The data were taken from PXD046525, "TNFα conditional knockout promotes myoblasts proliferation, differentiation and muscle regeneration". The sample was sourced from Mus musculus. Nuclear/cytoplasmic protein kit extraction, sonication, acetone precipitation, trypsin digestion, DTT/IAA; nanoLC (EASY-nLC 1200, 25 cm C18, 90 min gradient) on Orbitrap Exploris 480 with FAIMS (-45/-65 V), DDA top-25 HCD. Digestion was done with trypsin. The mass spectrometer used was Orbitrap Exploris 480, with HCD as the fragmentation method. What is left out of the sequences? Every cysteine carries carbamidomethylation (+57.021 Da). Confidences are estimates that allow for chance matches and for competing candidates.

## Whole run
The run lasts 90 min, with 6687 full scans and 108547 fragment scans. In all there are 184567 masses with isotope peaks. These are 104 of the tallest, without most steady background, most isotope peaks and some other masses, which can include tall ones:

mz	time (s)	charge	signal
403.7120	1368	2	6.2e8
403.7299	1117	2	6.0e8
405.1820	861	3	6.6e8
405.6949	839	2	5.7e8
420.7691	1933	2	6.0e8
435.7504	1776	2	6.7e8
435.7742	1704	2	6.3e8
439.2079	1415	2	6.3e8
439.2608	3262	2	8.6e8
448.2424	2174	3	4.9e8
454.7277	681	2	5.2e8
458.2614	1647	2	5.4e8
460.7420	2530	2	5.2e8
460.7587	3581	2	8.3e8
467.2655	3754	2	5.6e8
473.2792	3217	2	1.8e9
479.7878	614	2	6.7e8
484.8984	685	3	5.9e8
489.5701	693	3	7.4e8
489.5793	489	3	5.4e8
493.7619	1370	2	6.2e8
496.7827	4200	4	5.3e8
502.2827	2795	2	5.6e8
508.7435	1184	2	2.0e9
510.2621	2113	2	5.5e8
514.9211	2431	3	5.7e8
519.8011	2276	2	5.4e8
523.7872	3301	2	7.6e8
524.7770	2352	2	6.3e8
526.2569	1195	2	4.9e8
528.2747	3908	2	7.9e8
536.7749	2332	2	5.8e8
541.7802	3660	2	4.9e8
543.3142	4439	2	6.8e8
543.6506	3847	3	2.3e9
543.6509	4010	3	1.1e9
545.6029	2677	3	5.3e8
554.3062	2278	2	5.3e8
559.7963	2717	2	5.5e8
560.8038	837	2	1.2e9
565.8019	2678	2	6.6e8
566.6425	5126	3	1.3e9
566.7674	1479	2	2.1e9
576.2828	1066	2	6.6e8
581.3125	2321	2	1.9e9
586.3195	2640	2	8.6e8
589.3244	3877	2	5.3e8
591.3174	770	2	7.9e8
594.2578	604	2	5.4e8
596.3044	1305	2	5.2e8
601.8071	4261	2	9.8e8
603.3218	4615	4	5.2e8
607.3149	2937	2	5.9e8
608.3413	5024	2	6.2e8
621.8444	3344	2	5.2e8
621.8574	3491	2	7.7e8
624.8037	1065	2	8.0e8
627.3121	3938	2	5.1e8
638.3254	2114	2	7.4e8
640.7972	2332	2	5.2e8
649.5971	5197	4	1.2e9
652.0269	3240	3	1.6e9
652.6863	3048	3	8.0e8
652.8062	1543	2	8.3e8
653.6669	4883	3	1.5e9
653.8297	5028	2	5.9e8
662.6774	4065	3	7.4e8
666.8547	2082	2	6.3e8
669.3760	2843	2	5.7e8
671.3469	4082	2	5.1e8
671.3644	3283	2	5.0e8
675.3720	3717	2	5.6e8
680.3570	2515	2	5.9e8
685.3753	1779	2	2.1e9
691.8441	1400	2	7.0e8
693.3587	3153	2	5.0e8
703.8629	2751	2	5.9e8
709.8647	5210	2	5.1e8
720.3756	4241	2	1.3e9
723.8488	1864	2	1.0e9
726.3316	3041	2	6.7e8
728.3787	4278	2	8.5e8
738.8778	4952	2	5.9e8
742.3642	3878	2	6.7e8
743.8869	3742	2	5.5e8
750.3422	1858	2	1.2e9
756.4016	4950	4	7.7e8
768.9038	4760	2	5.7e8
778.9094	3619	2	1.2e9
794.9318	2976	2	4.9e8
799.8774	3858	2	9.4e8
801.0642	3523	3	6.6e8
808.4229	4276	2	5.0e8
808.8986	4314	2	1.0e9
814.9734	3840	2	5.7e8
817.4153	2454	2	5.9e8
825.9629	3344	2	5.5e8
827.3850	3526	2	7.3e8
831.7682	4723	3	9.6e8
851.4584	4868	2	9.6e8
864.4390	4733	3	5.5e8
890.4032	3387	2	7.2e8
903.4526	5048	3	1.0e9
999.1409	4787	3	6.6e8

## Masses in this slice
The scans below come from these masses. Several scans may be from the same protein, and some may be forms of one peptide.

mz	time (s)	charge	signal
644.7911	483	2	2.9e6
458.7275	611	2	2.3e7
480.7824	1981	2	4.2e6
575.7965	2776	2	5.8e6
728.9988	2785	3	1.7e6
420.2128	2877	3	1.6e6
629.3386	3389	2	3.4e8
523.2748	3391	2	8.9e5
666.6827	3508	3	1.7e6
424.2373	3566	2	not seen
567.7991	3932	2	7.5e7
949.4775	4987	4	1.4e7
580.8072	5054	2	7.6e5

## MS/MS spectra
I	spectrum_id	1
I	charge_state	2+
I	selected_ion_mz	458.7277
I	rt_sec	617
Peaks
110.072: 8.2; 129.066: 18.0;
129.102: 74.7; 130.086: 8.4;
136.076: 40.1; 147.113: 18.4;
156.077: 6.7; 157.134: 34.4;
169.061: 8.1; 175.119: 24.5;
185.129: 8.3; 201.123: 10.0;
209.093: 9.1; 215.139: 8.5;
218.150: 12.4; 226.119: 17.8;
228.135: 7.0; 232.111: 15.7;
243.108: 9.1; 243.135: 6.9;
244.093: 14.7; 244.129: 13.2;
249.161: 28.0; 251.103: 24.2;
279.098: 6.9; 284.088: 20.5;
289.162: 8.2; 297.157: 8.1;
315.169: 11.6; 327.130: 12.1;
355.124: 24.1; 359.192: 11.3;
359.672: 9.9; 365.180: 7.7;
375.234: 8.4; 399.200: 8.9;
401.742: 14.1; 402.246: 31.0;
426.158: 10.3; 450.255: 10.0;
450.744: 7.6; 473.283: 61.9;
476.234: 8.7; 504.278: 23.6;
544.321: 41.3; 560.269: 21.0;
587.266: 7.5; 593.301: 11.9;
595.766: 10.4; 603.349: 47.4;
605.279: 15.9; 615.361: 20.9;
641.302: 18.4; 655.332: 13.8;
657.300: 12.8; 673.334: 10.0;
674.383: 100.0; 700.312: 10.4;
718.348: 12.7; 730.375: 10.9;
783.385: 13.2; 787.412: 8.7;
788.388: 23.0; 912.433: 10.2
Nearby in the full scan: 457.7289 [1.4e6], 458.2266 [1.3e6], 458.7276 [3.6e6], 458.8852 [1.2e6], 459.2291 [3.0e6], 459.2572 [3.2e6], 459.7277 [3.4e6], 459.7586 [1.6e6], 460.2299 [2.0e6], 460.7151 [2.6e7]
Assignments: b2-H2O = 169.06 | y1 = 175.12 | internal GDA = 244.09 | b3-H2O = 284.09 | y2 = 289.16 | b4-H2O = 355.12 | y3 = 402.25 | b5-H2O = 426.16 | y4 = 473.28 | y5 = 544.32 | y6 = 615.36 | y8 = 787.41
Potential peptides: {"EGDAAALNR": "very strong, 99%"}
From: Tropomyosin alpha-4 chain (Tpm4, Q6IRU2)

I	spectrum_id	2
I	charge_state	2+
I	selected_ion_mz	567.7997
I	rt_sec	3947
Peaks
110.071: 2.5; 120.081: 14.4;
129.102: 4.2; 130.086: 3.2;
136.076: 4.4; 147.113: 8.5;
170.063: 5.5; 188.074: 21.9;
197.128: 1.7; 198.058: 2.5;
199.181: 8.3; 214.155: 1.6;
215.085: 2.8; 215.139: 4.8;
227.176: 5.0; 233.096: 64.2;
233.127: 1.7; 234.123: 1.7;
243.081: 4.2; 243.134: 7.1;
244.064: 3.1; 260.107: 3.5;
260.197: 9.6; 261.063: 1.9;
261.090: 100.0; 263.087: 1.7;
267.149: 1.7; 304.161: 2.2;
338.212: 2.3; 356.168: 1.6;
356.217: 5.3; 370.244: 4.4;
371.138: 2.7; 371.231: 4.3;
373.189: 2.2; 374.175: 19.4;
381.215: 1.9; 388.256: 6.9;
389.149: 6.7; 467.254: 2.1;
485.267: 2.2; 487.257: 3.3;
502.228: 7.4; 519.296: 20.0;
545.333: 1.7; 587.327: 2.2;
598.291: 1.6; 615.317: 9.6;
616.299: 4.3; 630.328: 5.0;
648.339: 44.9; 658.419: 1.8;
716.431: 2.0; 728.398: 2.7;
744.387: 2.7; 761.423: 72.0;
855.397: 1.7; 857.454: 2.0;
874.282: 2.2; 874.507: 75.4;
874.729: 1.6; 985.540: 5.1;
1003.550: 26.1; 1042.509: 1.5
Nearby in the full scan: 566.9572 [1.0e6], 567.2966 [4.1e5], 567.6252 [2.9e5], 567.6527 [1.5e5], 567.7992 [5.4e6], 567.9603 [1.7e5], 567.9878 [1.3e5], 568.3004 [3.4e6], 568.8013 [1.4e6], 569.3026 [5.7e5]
Assignments: y1-H2O = 129.10 | y1-NH3 = 130.09 | y1 = 147.11 | internal IL-CO = 199.18 | internal EI-CO = 215.14 | internal IL = 227.18 | a2 = 233.10 | b2-H2O = 243.08 | internal EI = 243.13 | internal MQ = 260.11 | y2 = 260.20 | b2 = 261.09 | internal EIL = 356.22 | y3-H2O = 370.24 | internal EMQ-H2O = 371.14 | y3-NH3 = 371.23 | internal MQL = 373.19 | b3 = 374.18 | y6²⁺ = 381.22 | y3 = 388.26 | internal EMQ = 389.15 | b4 = 487.26 | y4 = 519.30 | b5-H2O = 598.29 | b5 = 616.30 | y5-H2O = 630.33 | y5 = 648.34 | y6 = 761.42 | y7 = 874.51 | y8-H2O = 985.54 | y8 = 1003.55
Potential peptides: {"MEILEMQLK": "very strong, 99%"}
From: Tropomyosin alpha-4 chain (Tpm4, Q6IRU2)

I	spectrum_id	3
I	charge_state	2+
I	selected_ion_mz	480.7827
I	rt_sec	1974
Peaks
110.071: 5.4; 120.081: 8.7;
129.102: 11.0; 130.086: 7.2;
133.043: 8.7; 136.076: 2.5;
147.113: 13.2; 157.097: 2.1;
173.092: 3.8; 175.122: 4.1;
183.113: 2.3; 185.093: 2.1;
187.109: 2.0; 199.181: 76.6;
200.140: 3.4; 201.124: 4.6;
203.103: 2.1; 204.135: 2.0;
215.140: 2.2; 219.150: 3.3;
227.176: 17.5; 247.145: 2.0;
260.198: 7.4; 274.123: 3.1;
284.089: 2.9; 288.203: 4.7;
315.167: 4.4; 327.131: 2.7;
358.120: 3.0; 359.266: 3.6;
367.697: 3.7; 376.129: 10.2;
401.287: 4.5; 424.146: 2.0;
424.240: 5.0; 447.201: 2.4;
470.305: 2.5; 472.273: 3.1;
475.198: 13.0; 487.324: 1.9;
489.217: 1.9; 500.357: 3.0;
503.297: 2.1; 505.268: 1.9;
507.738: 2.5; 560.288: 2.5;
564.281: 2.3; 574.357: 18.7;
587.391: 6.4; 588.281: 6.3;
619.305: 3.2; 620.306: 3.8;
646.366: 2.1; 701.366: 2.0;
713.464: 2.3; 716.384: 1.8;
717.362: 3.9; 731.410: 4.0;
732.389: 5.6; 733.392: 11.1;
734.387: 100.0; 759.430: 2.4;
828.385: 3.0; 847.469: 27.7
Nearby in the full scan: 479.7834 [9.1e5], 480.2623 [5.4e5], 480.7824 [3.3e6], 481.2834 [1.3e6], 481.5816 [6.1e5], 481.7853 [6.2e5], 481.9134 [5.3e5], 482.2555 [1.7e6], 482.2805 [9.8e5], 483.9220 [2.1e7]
Assignments: y1-H2O = 129.10 | y1-NH3 = 130.09 | immonium C(cam) = 133.04 | y1 = 147.11 | a2 = 199.18 | b2 = 227.18 | y2 = 260.20 | internal LC = 274.12 | internal SQV = 315.17 | internal CSQ-H2O = 358.12 | y3 = 359.27 | y6²⁺ = 367.70 | internal CSQ = 376.13 | y7²⁺ = 424.24 | precursor-NH3²⁺ = 472.27 | internal CSQV = 475.20 | y4 = 487.32 | internal LCSQ = 489.22 | y5 = 574.36 | b6 = 701.37 | y6-H2O = 716.38 | y6-NH3 = 717.36 | y6 = 734.39 | y7 = 847.47
Potential peptides: {"LLCSQVLK": "very strong, 99%"}
From: COMM domain-containing protein 4 (Commd4, Q9CQ02)

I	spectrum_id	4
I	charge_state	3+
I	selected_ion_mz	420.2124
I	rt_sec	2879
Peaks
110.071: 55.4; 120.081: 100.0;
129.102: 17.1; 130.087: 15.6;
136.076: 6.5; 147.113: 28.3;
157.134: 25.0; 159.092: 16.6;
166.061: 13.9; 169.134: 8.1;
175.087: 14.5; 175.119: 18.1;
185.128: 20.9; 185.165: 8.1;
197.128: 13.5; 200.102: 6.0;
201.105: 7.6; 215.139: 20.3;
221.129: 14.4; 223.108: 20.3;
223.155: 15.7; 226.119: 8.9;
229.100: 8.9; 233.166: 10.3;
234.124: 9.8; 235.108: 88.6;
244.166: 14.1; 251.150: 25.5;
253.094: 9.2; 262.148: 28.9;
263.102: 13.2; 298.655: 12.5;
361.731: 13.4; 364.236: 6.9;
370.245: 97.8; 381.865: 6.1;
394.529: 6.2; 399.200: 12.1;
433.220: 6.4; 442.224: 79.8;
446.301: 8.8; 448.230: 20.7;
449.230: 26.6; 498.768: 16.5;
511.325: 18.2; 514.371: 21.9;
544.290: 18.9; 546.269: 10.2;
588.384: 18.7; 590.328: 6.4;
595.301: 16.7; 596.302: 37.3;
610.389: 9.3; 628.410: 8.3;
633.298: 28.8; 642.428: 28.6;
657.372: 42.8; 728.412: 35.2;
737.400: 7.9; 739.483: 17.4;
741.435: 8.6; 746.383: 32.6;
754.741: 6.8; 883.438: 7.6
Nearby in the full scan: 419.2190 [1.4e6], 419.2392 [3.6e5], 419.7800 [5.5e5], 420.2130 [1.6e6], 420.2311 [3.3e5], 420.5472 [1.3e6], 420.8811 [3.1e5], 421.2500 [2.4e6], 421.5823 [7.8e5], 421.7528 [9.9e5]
Assignments: immonium H = 110.07 | immonium F = 120.08 | y1-H2O = 129.10 | y1-NH3 = 130.09 | y1 = 147.11 | y3²⁺ = 200.10 | a2 = 235.11 | b2 = 263.10 | internal IHI = 364.24 | y3 = 399.20 | y7-H2O²⁺ = 433.22 | y7²⁺ = 442.22 | y8²⁺ = 498.77 | y4 = 546.27 | y5 = 633.30 | y6 = 746.38 | y7 = 883.44
Potential peptides: {"DFIHISFHDK": "very strong, 99%"}
From: Diacylglycerol lipase-beta (Daglb, Q91WC9)

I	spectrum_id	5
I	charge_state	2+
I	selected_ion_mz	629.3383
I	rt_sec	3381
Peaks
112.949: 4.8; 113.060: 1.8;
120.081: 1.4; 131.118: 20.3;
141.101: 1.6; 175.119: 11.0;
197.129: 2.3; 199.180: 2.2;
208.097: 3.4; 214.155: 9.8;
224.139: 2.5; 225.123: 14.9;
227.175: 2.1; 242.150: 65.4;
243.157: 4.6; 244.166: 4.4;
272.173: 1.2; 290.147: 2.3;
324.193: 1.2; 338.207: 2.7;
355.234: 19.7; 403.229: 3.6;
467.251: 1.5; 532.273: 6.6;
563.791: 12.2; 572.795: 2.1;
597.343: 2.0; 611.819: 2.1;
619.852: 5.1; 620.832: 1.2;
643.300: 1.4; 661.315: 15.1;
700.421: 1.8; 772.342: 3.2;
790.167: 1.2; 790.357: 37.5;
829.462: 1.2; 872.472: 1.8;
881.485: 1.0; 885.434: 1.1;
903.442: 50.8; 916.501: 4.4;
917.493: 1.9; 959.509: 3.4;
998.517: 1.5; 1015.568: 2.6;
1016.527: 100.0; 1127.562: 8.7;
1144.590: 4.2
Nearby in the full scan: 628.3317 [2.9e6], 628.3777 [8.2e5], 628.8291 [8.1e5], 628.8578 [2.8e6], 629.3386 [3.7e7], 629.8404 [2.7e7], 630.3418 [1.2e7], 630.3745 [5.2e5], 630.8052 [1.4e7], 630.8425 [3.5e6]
Assignments: y1 = 175.12 | internal LL-CO = 199.18 | a2 = 214.16 | b2-H2O = 224.14 | b2-NH3 = 225.12 | internal LL = 227.18 | b2 = 242.15 | y2 = 290.15 | b3-NH3 = 338.21 | b3 = 355.23 | y3 = 403.23 | y4 = 532.27 | y9-H2O²⁺ = 563.79 | y9²⁺ = 572.80 | y5-H2O = 643.30 | y5 = 661.32 | y6-H2O = 772.34 | y6 = 790.36 | y7-H2O = 885.43 | y7 = 903.44 | y8-H2O = 998.52 | y8 = 1016.53 | y9-NH3 = 1127.56 | y9 = 1144.59
Potential peptides: {"IQLLEEELDR": "very strong, 99%"}
From: Tropomyosin alpha-4 chain (Tpm4, Q6IRU2)

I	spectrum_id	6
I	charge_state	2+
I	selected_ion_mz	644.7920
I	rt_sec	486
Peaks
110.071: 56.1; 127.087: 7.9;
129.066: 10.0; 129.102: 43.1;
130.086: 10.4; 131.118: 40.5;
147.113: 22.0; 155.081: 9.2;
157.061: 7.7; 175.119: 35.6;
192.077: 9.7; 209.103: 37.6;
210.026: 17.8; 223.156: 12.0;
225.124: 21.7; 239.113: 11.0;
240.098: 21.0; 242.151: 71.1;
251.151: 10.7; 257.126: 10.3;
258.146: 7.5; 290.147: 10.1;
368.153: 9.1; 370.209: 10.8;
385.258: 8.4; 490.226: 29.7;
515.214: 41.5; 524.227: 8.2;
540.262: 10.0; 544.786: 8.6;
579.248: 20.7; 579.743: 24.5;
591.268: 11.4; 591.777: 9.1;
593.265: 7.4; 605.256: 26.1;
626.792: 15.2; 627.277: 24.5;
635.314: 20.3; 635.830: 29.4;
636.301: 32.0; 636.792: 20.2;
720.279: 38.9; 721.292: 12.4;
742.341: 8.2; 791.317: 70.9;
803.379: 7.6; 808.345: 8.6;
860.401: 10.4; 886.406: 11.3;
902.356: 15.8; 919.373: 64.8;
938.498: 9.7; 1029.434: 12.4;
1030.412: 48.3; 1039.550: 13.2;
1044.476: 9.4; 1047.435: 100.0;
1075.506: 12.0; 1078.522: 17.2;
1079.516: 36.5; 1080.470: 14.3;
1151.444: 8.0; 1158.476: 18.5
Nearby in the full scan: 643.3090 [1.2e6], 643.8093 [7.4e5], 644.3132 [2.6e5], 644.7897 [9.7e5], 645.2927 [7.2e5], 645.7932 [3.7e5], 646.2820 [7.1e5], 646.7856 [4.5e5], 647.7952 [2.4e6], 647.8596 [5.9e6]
Assignments: y1 = 175.12 | b2-NH3 = 225.12 | b2 = 242.15 | internal QQ = 257.13 | y2 = 290.15 | b3 = 370.21 | y4 = 490.23 | y9-H2O²⁺ = 515.21 | y9²⁺ = 524.23 | y10-H2O²⁺ = 579.25 | y10-NH3²⁺ = 579.74 | y5 = 605.26 | y6 = 720.28 | y7 = 791.32 | y8-NH3 = 902.36 | y8 = 919.37 | y9-H2O = 1029.43 | y9-NH3 = 1030.41 | y9 = 1047.44 | y10-NH3 = 1158.48
Potential peptides: {"LQQQADDAEDR": "very strong, 99%"}
From: Tropomyosin alpha-4 chain (Tpm4, Q6IRU2)

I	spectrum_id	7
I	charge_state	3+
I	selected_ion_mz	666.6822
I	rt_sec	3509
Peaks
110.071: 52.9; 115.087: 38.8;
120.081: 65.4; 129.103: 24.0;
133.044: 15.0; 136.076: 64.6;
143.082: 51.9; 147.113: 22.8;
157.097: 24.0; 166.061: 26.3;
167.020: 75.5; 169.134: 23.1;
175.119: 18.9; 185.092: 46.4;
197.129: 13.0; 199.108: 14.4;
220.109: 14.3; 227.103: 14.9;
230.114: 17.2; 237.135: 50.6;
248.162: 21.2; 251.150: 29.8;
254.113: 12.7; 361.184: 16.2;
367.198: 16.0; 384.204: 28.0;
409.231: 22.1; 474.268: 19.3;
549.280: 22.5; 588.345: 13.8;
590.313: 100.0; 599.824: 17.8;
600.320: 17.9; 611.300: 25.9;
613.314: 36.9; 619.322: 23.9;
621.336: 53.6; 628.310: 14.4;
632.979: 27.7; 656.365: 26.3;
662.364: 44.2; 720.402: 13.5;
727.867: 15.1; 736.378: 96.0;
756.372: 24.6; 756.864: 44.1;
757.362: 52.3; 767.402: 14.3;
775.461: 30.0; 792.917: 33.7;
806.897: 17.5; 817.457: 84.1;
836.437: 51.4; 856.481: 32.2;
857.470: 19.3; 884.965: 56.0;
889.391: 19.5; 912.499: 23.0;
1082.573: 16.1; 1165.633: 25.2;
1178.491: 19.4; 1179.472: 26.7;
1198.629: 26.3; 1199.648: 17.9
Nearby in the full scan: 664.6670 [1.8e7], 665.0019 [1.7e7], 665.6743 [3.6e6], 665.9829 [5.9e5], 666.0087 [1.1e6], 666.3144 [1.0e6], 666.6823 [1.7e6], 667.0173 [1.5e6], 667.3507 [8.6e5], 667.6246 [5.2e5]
Assignments: immonium H = 110.07 | a2 = 115.09 | immonium C(cam) = 133.04 | immonium Y = 136.08 | b2 = 143.08 | y1 = 175.12 | b3 = 230.11 | y4 = 549.28 | y15³⁺ = 590.31 | y10²⁺ = 599.82 | y16³⁺ = 619.32 | y11²⁺ = 656.37 | y5 = 662.36 | y12-NH3²⁺ = 727.87 | y12²⁺ = 736.38 | y13²⁺ = 792.92 | y14²⁺ = 836.44 | y15²⁺ = 884.97 | y7 = 912.50 | y10 = 1198.63
Potential peptides: {"AASPSICIANTHLLYNPR": "very strong, 99%"}
From: Protein angel homolog 2 (Angel2, Q8K1C0)
Apparently also in the isolation window: HLLSCYDSSDPVFLGER/3 at m/z 665.65, with b2 = 251.15 | y3 = 361.18 | y4 = 474.27 | b5 = 611.30 | y5 = 621.34 | y6 = 720.40 | y7 = 817.46 | b7 = 889.39

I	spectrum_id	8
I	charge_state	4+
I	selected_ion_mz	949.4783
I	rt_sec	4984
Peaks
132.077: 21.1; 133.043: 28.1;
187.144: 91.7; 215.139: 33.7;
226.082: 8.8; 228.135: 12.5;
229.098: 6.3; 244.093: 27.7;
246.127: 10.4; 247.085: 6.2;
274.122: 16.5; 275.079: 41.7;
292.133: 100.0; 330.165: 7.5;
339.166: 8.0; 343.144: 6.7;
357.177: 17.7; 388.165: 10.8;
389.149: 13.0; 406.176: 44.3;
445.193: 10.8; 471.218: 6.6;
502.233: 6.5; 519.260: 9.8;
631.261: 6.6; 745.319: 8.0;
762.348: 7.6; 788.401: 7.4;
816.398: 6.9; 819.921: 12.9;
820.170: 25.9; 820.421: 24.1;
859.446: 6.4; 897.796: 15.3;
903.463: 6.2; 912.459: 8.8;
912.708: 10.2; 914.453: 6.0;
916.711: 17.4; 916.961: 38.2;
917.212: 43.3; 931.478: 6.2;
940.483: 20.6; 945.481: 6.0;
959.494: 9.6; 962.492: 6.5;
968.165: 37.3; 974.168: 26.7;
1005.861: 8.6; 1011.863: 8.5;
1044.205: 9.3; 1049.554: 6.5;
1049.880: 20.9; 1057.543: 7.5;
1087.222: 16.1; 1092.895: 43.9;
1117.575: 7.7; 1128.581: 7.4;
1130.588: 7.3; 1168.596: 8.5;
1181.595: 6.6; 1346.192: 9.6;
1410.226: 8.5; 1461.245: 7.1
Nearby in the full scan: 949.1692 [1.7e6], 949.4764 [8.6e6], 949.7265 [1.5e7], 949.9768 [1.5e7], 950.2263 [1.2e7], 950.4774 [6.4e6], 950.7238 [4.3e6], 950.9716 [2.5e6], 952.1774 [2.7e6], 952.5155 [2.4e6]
Assignments: immonium C(cam) = 133.04 | a2 = 187.14 | b2 = 215.14 | internal EN-H2O = 226.08 | internal LN = 228.14 | internal EN = 244.09 | y2-H2O = 274.12 | y2 = 292.13 | b3 = 330.17 | internal LDQ = 357.18 | y3-H2O = 388.17 | y3-NH3 = 389.15 | y3 = 406.18 | b4 = 445.19 | internal NELN = 471.22 | y4-NH3 = 502.23 | y4 = 519.26 | y6-NH3 = 745.32 | y6 = 762.35 | b23³⁺ = 859.45 | b24³⁺ = 897.80 | b16²⁺ = 914.45 | b25³⁺ = 940.48 | b26³⁺ = 974.17 | b27³⁺ = 1011.86 | b28³⁺ = 1049.88 | b9 = 1057.54 | b29³⁺ = 1092.90 | b20²⁺ = 1117.58 | b10 = 1128.58 | b30³⁺ = 1130.59 | b31³⁺ = 1168.60 | b21²⁺ = 1181.60 | b24²⁺ = 1346.19 | b25²⁺ = 1410.23
Potential peptides: {"TIDDLEEKLAQAKEENVGLHQTLDQTLNELNCI": "very strong, 99%"}
From: Tropomyosin alpha-4 chain (Tpm4, Q6IRU2)

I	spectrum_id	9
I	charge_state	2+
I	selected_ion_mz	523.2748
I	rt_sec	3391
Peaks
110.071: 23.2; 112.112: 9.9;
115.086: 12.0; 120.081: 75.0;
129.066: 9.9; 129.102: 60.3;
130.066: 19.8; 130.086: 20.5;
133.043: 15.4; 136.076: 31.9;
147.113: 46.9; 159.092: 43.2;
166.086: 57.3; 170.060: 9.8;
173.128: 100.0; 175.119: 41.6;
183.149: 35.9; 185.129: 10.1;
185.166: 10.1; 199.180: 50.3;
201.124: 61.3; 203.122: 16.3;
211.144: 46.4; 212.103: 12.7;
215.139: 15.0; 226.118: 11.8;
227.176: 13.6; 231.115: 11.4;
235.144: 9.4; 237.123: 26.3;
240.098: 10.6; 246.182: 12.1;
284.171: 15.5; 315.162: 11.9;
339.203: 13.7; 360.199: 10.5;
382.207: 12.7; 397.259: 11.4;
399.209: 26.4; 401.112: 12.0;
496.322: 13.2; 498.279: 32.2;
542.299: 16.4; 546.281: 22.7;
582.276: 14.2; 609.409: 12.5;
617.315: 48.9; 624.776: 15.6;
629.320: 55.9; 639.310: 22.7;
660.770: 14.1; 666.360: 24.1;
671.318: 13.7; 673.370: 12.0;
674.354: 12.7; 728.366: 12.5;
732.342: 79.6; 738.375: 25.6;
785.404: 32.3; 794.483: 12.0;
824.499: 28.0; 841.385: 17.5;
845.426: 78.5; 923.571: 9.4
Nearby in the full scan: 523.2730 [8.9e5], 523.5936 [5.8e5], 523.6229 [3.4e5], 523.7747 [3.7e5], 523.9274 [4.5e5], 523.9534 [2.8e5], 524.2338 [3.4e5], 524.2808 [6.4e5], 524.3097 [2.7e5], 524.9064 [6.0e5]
Assignments: immonium W = 159.09 | a2 = 173.13 | y1 = 175.12 | b2 = 201.12 | y3 = 360.20 | y4 = 546.28 | y5 = 617.32 | y6 = 732.34 | y7 = 845.43
Potential peptides: {"SLLDAWQGR": "very strong, 99%"}
From: Myeloid differentiation primary response protein MyD88 (Myd88, P22366)
Apparently also in the isolation window: LIEECVSQIVLHK/3 at m/z 523.29, with y1 = 147.11 | b2 = 227.18 | y2 = 284.17 | y3 = 397.26 | y4 = 496.32 | y5 = 609.41 | y7 = 824.50 | y8 = 923.57

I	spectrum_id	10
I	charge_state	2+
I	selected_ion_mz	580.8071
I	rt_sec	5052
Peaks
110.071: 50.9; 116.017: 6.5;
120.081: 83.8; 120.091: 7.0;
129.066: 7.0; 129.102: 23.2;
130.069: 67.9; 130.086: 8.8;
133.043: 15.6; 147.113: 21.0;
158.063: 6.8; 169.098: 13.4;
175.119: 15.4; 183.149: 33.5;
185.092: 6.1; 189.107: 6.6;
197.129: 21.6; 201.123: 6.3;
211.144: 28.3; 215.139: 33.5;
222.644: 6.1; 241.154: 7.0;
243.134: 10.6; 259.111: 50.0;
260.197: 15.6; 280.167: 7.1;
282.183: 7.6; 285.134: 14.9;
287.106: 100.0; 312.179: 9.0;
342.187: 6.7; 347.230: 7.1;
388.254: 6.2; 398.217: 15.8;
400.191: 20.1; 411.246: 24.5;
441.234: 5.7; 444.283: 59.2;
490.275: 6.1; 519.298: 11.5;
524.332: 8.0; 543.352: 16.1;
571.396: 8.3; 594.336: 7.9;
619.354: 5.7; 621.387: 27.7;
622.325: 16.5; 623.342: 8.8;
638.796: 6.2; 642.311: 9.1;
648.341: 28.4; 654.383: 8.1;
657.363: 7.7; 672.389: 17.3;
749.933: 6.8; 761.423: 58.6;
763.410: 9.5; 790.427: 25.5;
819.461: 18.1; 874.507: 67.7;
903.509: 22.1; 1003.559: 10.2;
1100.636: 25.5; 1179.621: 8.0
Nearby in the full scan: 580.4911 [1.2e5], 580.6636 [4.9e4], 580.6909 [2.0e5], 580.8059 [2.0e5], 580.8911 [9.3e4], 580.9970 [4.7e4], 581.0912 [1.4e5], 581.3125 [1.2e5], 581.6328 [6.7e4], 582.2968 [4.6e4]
Compared with scan 2, this peptide measures about 26.01 Da heavier. Shared peaks include that scan's y1, y2, y3, y4, y5, y6, y7 and y8. Shifted by that mass: scan 2's b2 to 287.11, b3 to 400.19, b5 to 642.31.
Assignments: y1-H2O = 129.10 | a1 = 130.07 | y1-NH3 = 130.09 | y1 = 147.11 | b1 = 158.06 | a2 = 259.11 | y2 = 260.20 | b2 = 287.11 | y3 = 388.25 | b3 = 400.19 | y4 = 519.30 | b5 = 642.31 | y5 = 648.34 | y6 = 761.42 | y7 = 874.51 | y8 = 1003.56
Potential peptides: {"[+26.0157]-MEILEMQLK": "strong, 85%"}
From: Tropomyosin alpha-4 chain (Tpm4, Q6IRU2)

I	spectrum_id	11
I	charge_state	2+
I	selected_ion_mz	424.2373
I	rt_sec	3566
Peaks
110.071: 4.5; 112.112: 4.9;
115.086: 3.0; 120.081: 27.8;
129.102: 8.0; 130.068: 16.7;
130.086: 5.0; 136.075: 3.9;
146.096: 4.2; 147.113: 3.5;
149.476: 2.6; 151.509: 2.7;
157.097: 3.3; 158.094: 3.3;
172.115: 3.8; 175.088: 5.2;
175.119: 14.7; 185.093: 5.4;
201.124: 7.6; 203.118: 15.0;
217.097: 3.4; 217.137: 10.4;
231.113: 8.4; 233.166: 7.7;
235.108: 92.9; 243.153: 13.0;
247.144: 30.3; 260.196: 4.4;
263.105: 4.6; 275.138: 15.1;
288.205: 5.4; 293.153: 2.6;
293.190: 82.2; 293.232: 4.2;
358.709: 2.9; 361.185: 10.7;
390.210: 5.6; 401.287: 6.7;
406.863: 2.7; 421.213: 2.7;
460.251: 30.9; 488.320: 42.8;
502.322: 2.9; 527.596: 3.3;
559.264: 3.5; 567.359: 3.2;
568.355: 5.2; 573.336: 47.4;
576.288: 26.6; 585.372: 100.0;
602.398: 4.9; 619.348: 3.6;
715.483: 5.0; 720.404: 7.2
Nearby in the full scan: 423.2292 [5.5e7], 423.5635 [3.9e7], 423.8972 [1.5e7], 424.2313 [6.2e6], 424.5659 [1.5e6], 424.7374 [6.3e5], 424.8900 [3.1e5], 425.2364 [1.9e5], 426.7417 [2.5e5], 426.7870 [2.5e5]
Assignments: immonium F = 120.08 | internal PS-CO = 157.10 | y1-NH3 = 158.09 | y1 = 175.12 | internal PS = 185.09 | internal SI = 201.12 | a2 = 235.11 | b2 = 263.11 | y2 = 288.21 | y5²⁺ = 293.19 | y3 = 401.29 | y4 = 488.32 | y5-H2O = 567.36 | y5 = 585.37
Potential peptides: {"DFPSILR": "very strong, 98%"}
From: Myeloid differentiation primary response protein MyD88 (Myd88, P22366)

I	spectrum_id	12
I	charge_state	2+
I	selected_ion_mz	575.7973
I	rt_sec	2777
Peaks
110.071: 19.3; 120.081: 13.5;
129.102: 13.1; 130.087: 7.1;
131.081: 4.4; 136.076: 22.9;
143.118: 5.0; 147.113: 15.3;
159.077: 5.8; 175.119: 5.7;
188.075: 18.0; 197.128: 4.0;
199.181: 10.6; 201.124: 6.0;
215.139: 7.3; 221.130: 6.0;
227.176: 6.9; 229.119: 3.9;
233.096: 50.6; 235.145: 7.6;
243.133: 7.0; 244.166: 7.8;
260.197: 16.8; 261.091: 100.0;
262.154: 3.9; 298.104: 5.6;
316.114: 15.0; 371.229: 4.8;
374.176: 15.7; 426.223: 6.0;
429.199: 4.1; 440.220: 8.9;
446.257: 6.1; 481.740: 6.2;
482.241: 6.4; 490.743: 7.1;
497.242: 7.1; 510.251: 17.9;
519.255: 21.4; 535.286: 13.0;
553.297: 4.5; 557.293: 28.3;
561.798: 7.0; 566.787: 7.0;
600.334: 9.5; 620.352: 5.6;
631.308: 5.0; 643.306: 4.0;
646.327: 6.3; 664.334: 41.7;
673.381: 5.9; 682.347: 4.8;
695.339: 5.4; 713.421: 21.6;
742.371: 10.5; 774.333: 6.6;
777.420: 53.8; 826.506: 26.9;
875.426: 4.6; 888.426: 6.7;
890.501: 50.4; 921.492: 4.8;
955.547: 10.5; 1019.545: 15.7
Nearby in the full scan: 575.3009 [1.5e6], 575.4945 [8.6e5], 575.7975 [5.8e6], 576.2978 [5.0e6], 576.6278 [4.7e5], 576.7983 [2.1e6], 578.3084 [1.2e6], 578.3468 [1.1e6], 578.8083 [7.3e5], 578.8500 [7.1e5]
Against scan 2, the neutral mass is about 16.00 Da heavier. The peaks in common include that scan's b2, b3, y1 and y2. Moved by the same mass: that scan's y4 to 535.29, y5 to 664.33, y6 to 777.42, y7 to 890.50, y8 to 1019.55.
Assignments: y1-H2O = 129.10 | y1-NH3 = 130.09 | y1 = 147.11 | internal IL-CO = 199.18 | internal EI-CO = 215.14 | internal IL = 227.18 | a2 = 233.10 | internal EI = 243.13 | y2 = 260.20 | b2 = 261.09 | y3-NH3 = 371.23 | b3 = 374.18 | y4 = 535.29 | precursor-H2O²⁺ = 566.79 | y5-CH4SO = 600.33 | y5-H2O = 646.33 | y5 = 664.33 | y6-CH4SO = 713.42 | y6 = 777.42 | y7-CH4SO = 826.51 | y7 = 890.50 | y8-CH4SO = 955.55 | y8 = 1019.55
Potential peptides: {"MEILEM[+15.9949]QLK": "very strong, 99%"}
From: Tropomyosin alpha-4 chain (Tpm4, Q6IRU2)

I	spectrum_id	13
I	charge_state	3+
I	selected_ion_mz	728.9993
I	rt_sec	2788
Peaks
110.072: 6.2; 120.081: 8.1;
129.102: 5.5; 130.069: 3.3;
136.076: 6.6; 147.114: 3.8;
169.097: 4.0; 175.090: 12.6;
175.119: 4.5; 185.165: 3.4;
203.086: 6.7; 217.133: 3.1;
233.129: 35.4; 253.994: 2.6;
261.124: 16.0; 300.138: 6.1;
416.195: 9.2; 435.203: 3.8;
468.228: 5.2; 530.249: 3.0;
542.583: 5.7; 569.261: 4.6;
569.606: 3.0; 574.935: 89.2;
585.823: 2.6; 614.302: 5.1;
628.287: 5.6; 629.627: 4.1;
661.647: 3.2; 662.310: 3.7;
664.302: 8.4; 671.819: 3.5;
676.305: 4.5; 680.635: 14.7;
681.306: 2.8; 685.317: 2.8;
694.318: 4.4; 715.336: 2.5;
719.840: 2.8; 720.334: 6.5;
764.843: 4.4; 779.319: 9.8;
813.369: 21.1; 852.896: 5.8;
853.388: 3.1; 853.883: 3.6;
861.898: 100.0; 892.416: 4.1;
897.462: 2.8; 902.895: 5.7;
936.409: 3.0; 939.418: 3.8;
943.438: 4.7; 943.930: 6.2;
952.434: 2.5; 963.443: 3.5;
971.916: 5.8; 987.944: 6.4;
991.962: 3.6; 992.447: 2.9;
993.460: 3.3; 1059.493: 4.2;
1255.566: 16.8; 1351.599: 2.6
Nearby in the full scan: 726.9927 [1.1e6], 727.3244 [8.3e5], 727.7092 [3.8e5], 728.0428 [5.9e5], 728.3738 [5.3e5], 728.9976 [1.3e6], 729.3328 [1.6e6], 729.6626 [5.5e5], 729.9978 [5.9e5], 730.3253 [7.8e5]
Assignments: immonium H = 110.07 | immonium Y = 136.08 | internal AP = 169.10 | a2 = 175.09 | y1 = 175.12 | b2 = 203.09 | internal PY-CO = 233.13 | internal PY = 261.12 | b3 = 300.14 | internal PPCI = 468.23 | y11²⁺ = 628.29 | y6 = 664.30 | y12-NH3²⁺ = 676.31 | y18³⁺ = 685.32 | y13²⁺ = 764.84 | y7 = 779.32 | y14²⁺ = 813.37 | y15-H2O²⁺ = 852.90 | b15-NH3²⁺ = 853.39 | b15-NH3²⁺+i = 853.88 | b15²⁺ = 861.90 | y8 = 892.42 | y16²⁺ = 943.44 | y17²⁺ = 991.96 | y11 = 1255.57
Potential peptides: {"MAPYPPCIPEHLDSNSSNR": "very strong, 99%"}
From: Diacylglycerol lipase-beta (Daglb, Q91WC9)

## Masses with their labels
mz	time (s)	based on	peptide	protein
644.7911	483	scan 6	LQQQADDAEDR	Tpm4
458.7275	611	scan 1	EGDAAALNR	Tpm4
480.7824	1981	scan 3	LLCSQVLK	Commd4
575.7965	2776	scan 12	MEILEM[+15.9949]QLK	Tpm4
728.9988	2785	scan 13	MAPYPPCIPEHLDSNSSNR	Daglb
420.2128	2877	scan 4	DFIHISFHDK	Daglb
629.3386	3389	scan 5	IQLLEEELDR	Tpm4
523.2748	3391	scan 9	SLLDAWQGR	Myd88
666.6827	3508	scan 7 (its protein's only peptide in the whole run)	AASPSICIANTHLLYNPR	Angel2 (rests on one peptide)
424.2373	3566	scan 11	DFPSILR	Myd88
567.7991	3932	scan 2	MEILEMQLK	Tpm4
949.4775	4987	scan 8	TIDDLEEKLAQAKEENVGLHQTLDQTLNELNCI	Tpm4
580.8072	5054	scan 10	[+26.0157]-MEILEMQLK	Tpm4

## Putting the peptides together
- Scans 1, 2, 5, 6, 8, 10 and 12: 5 peptides of Tropomyosin alpha-4 chain (Tpm4, Q6IRU2). These scans cover residues 17-27, 46-54, 56-65, 105-113 and 216-248 of its 248 residues.
- Scans 4 and 13: 2 peptides of Diacylglycerol lipase-beta (Daglb, Q91WC9). These scans cover residues 162-180 and 343-352 of its 669 residues.
- Scans 9 and 11: 2 peptides of Myeloid differentiation primary response protein MyD88 (Myd88, P22366). These scans cover residues 73-81 and 263-269 of its 296 residues.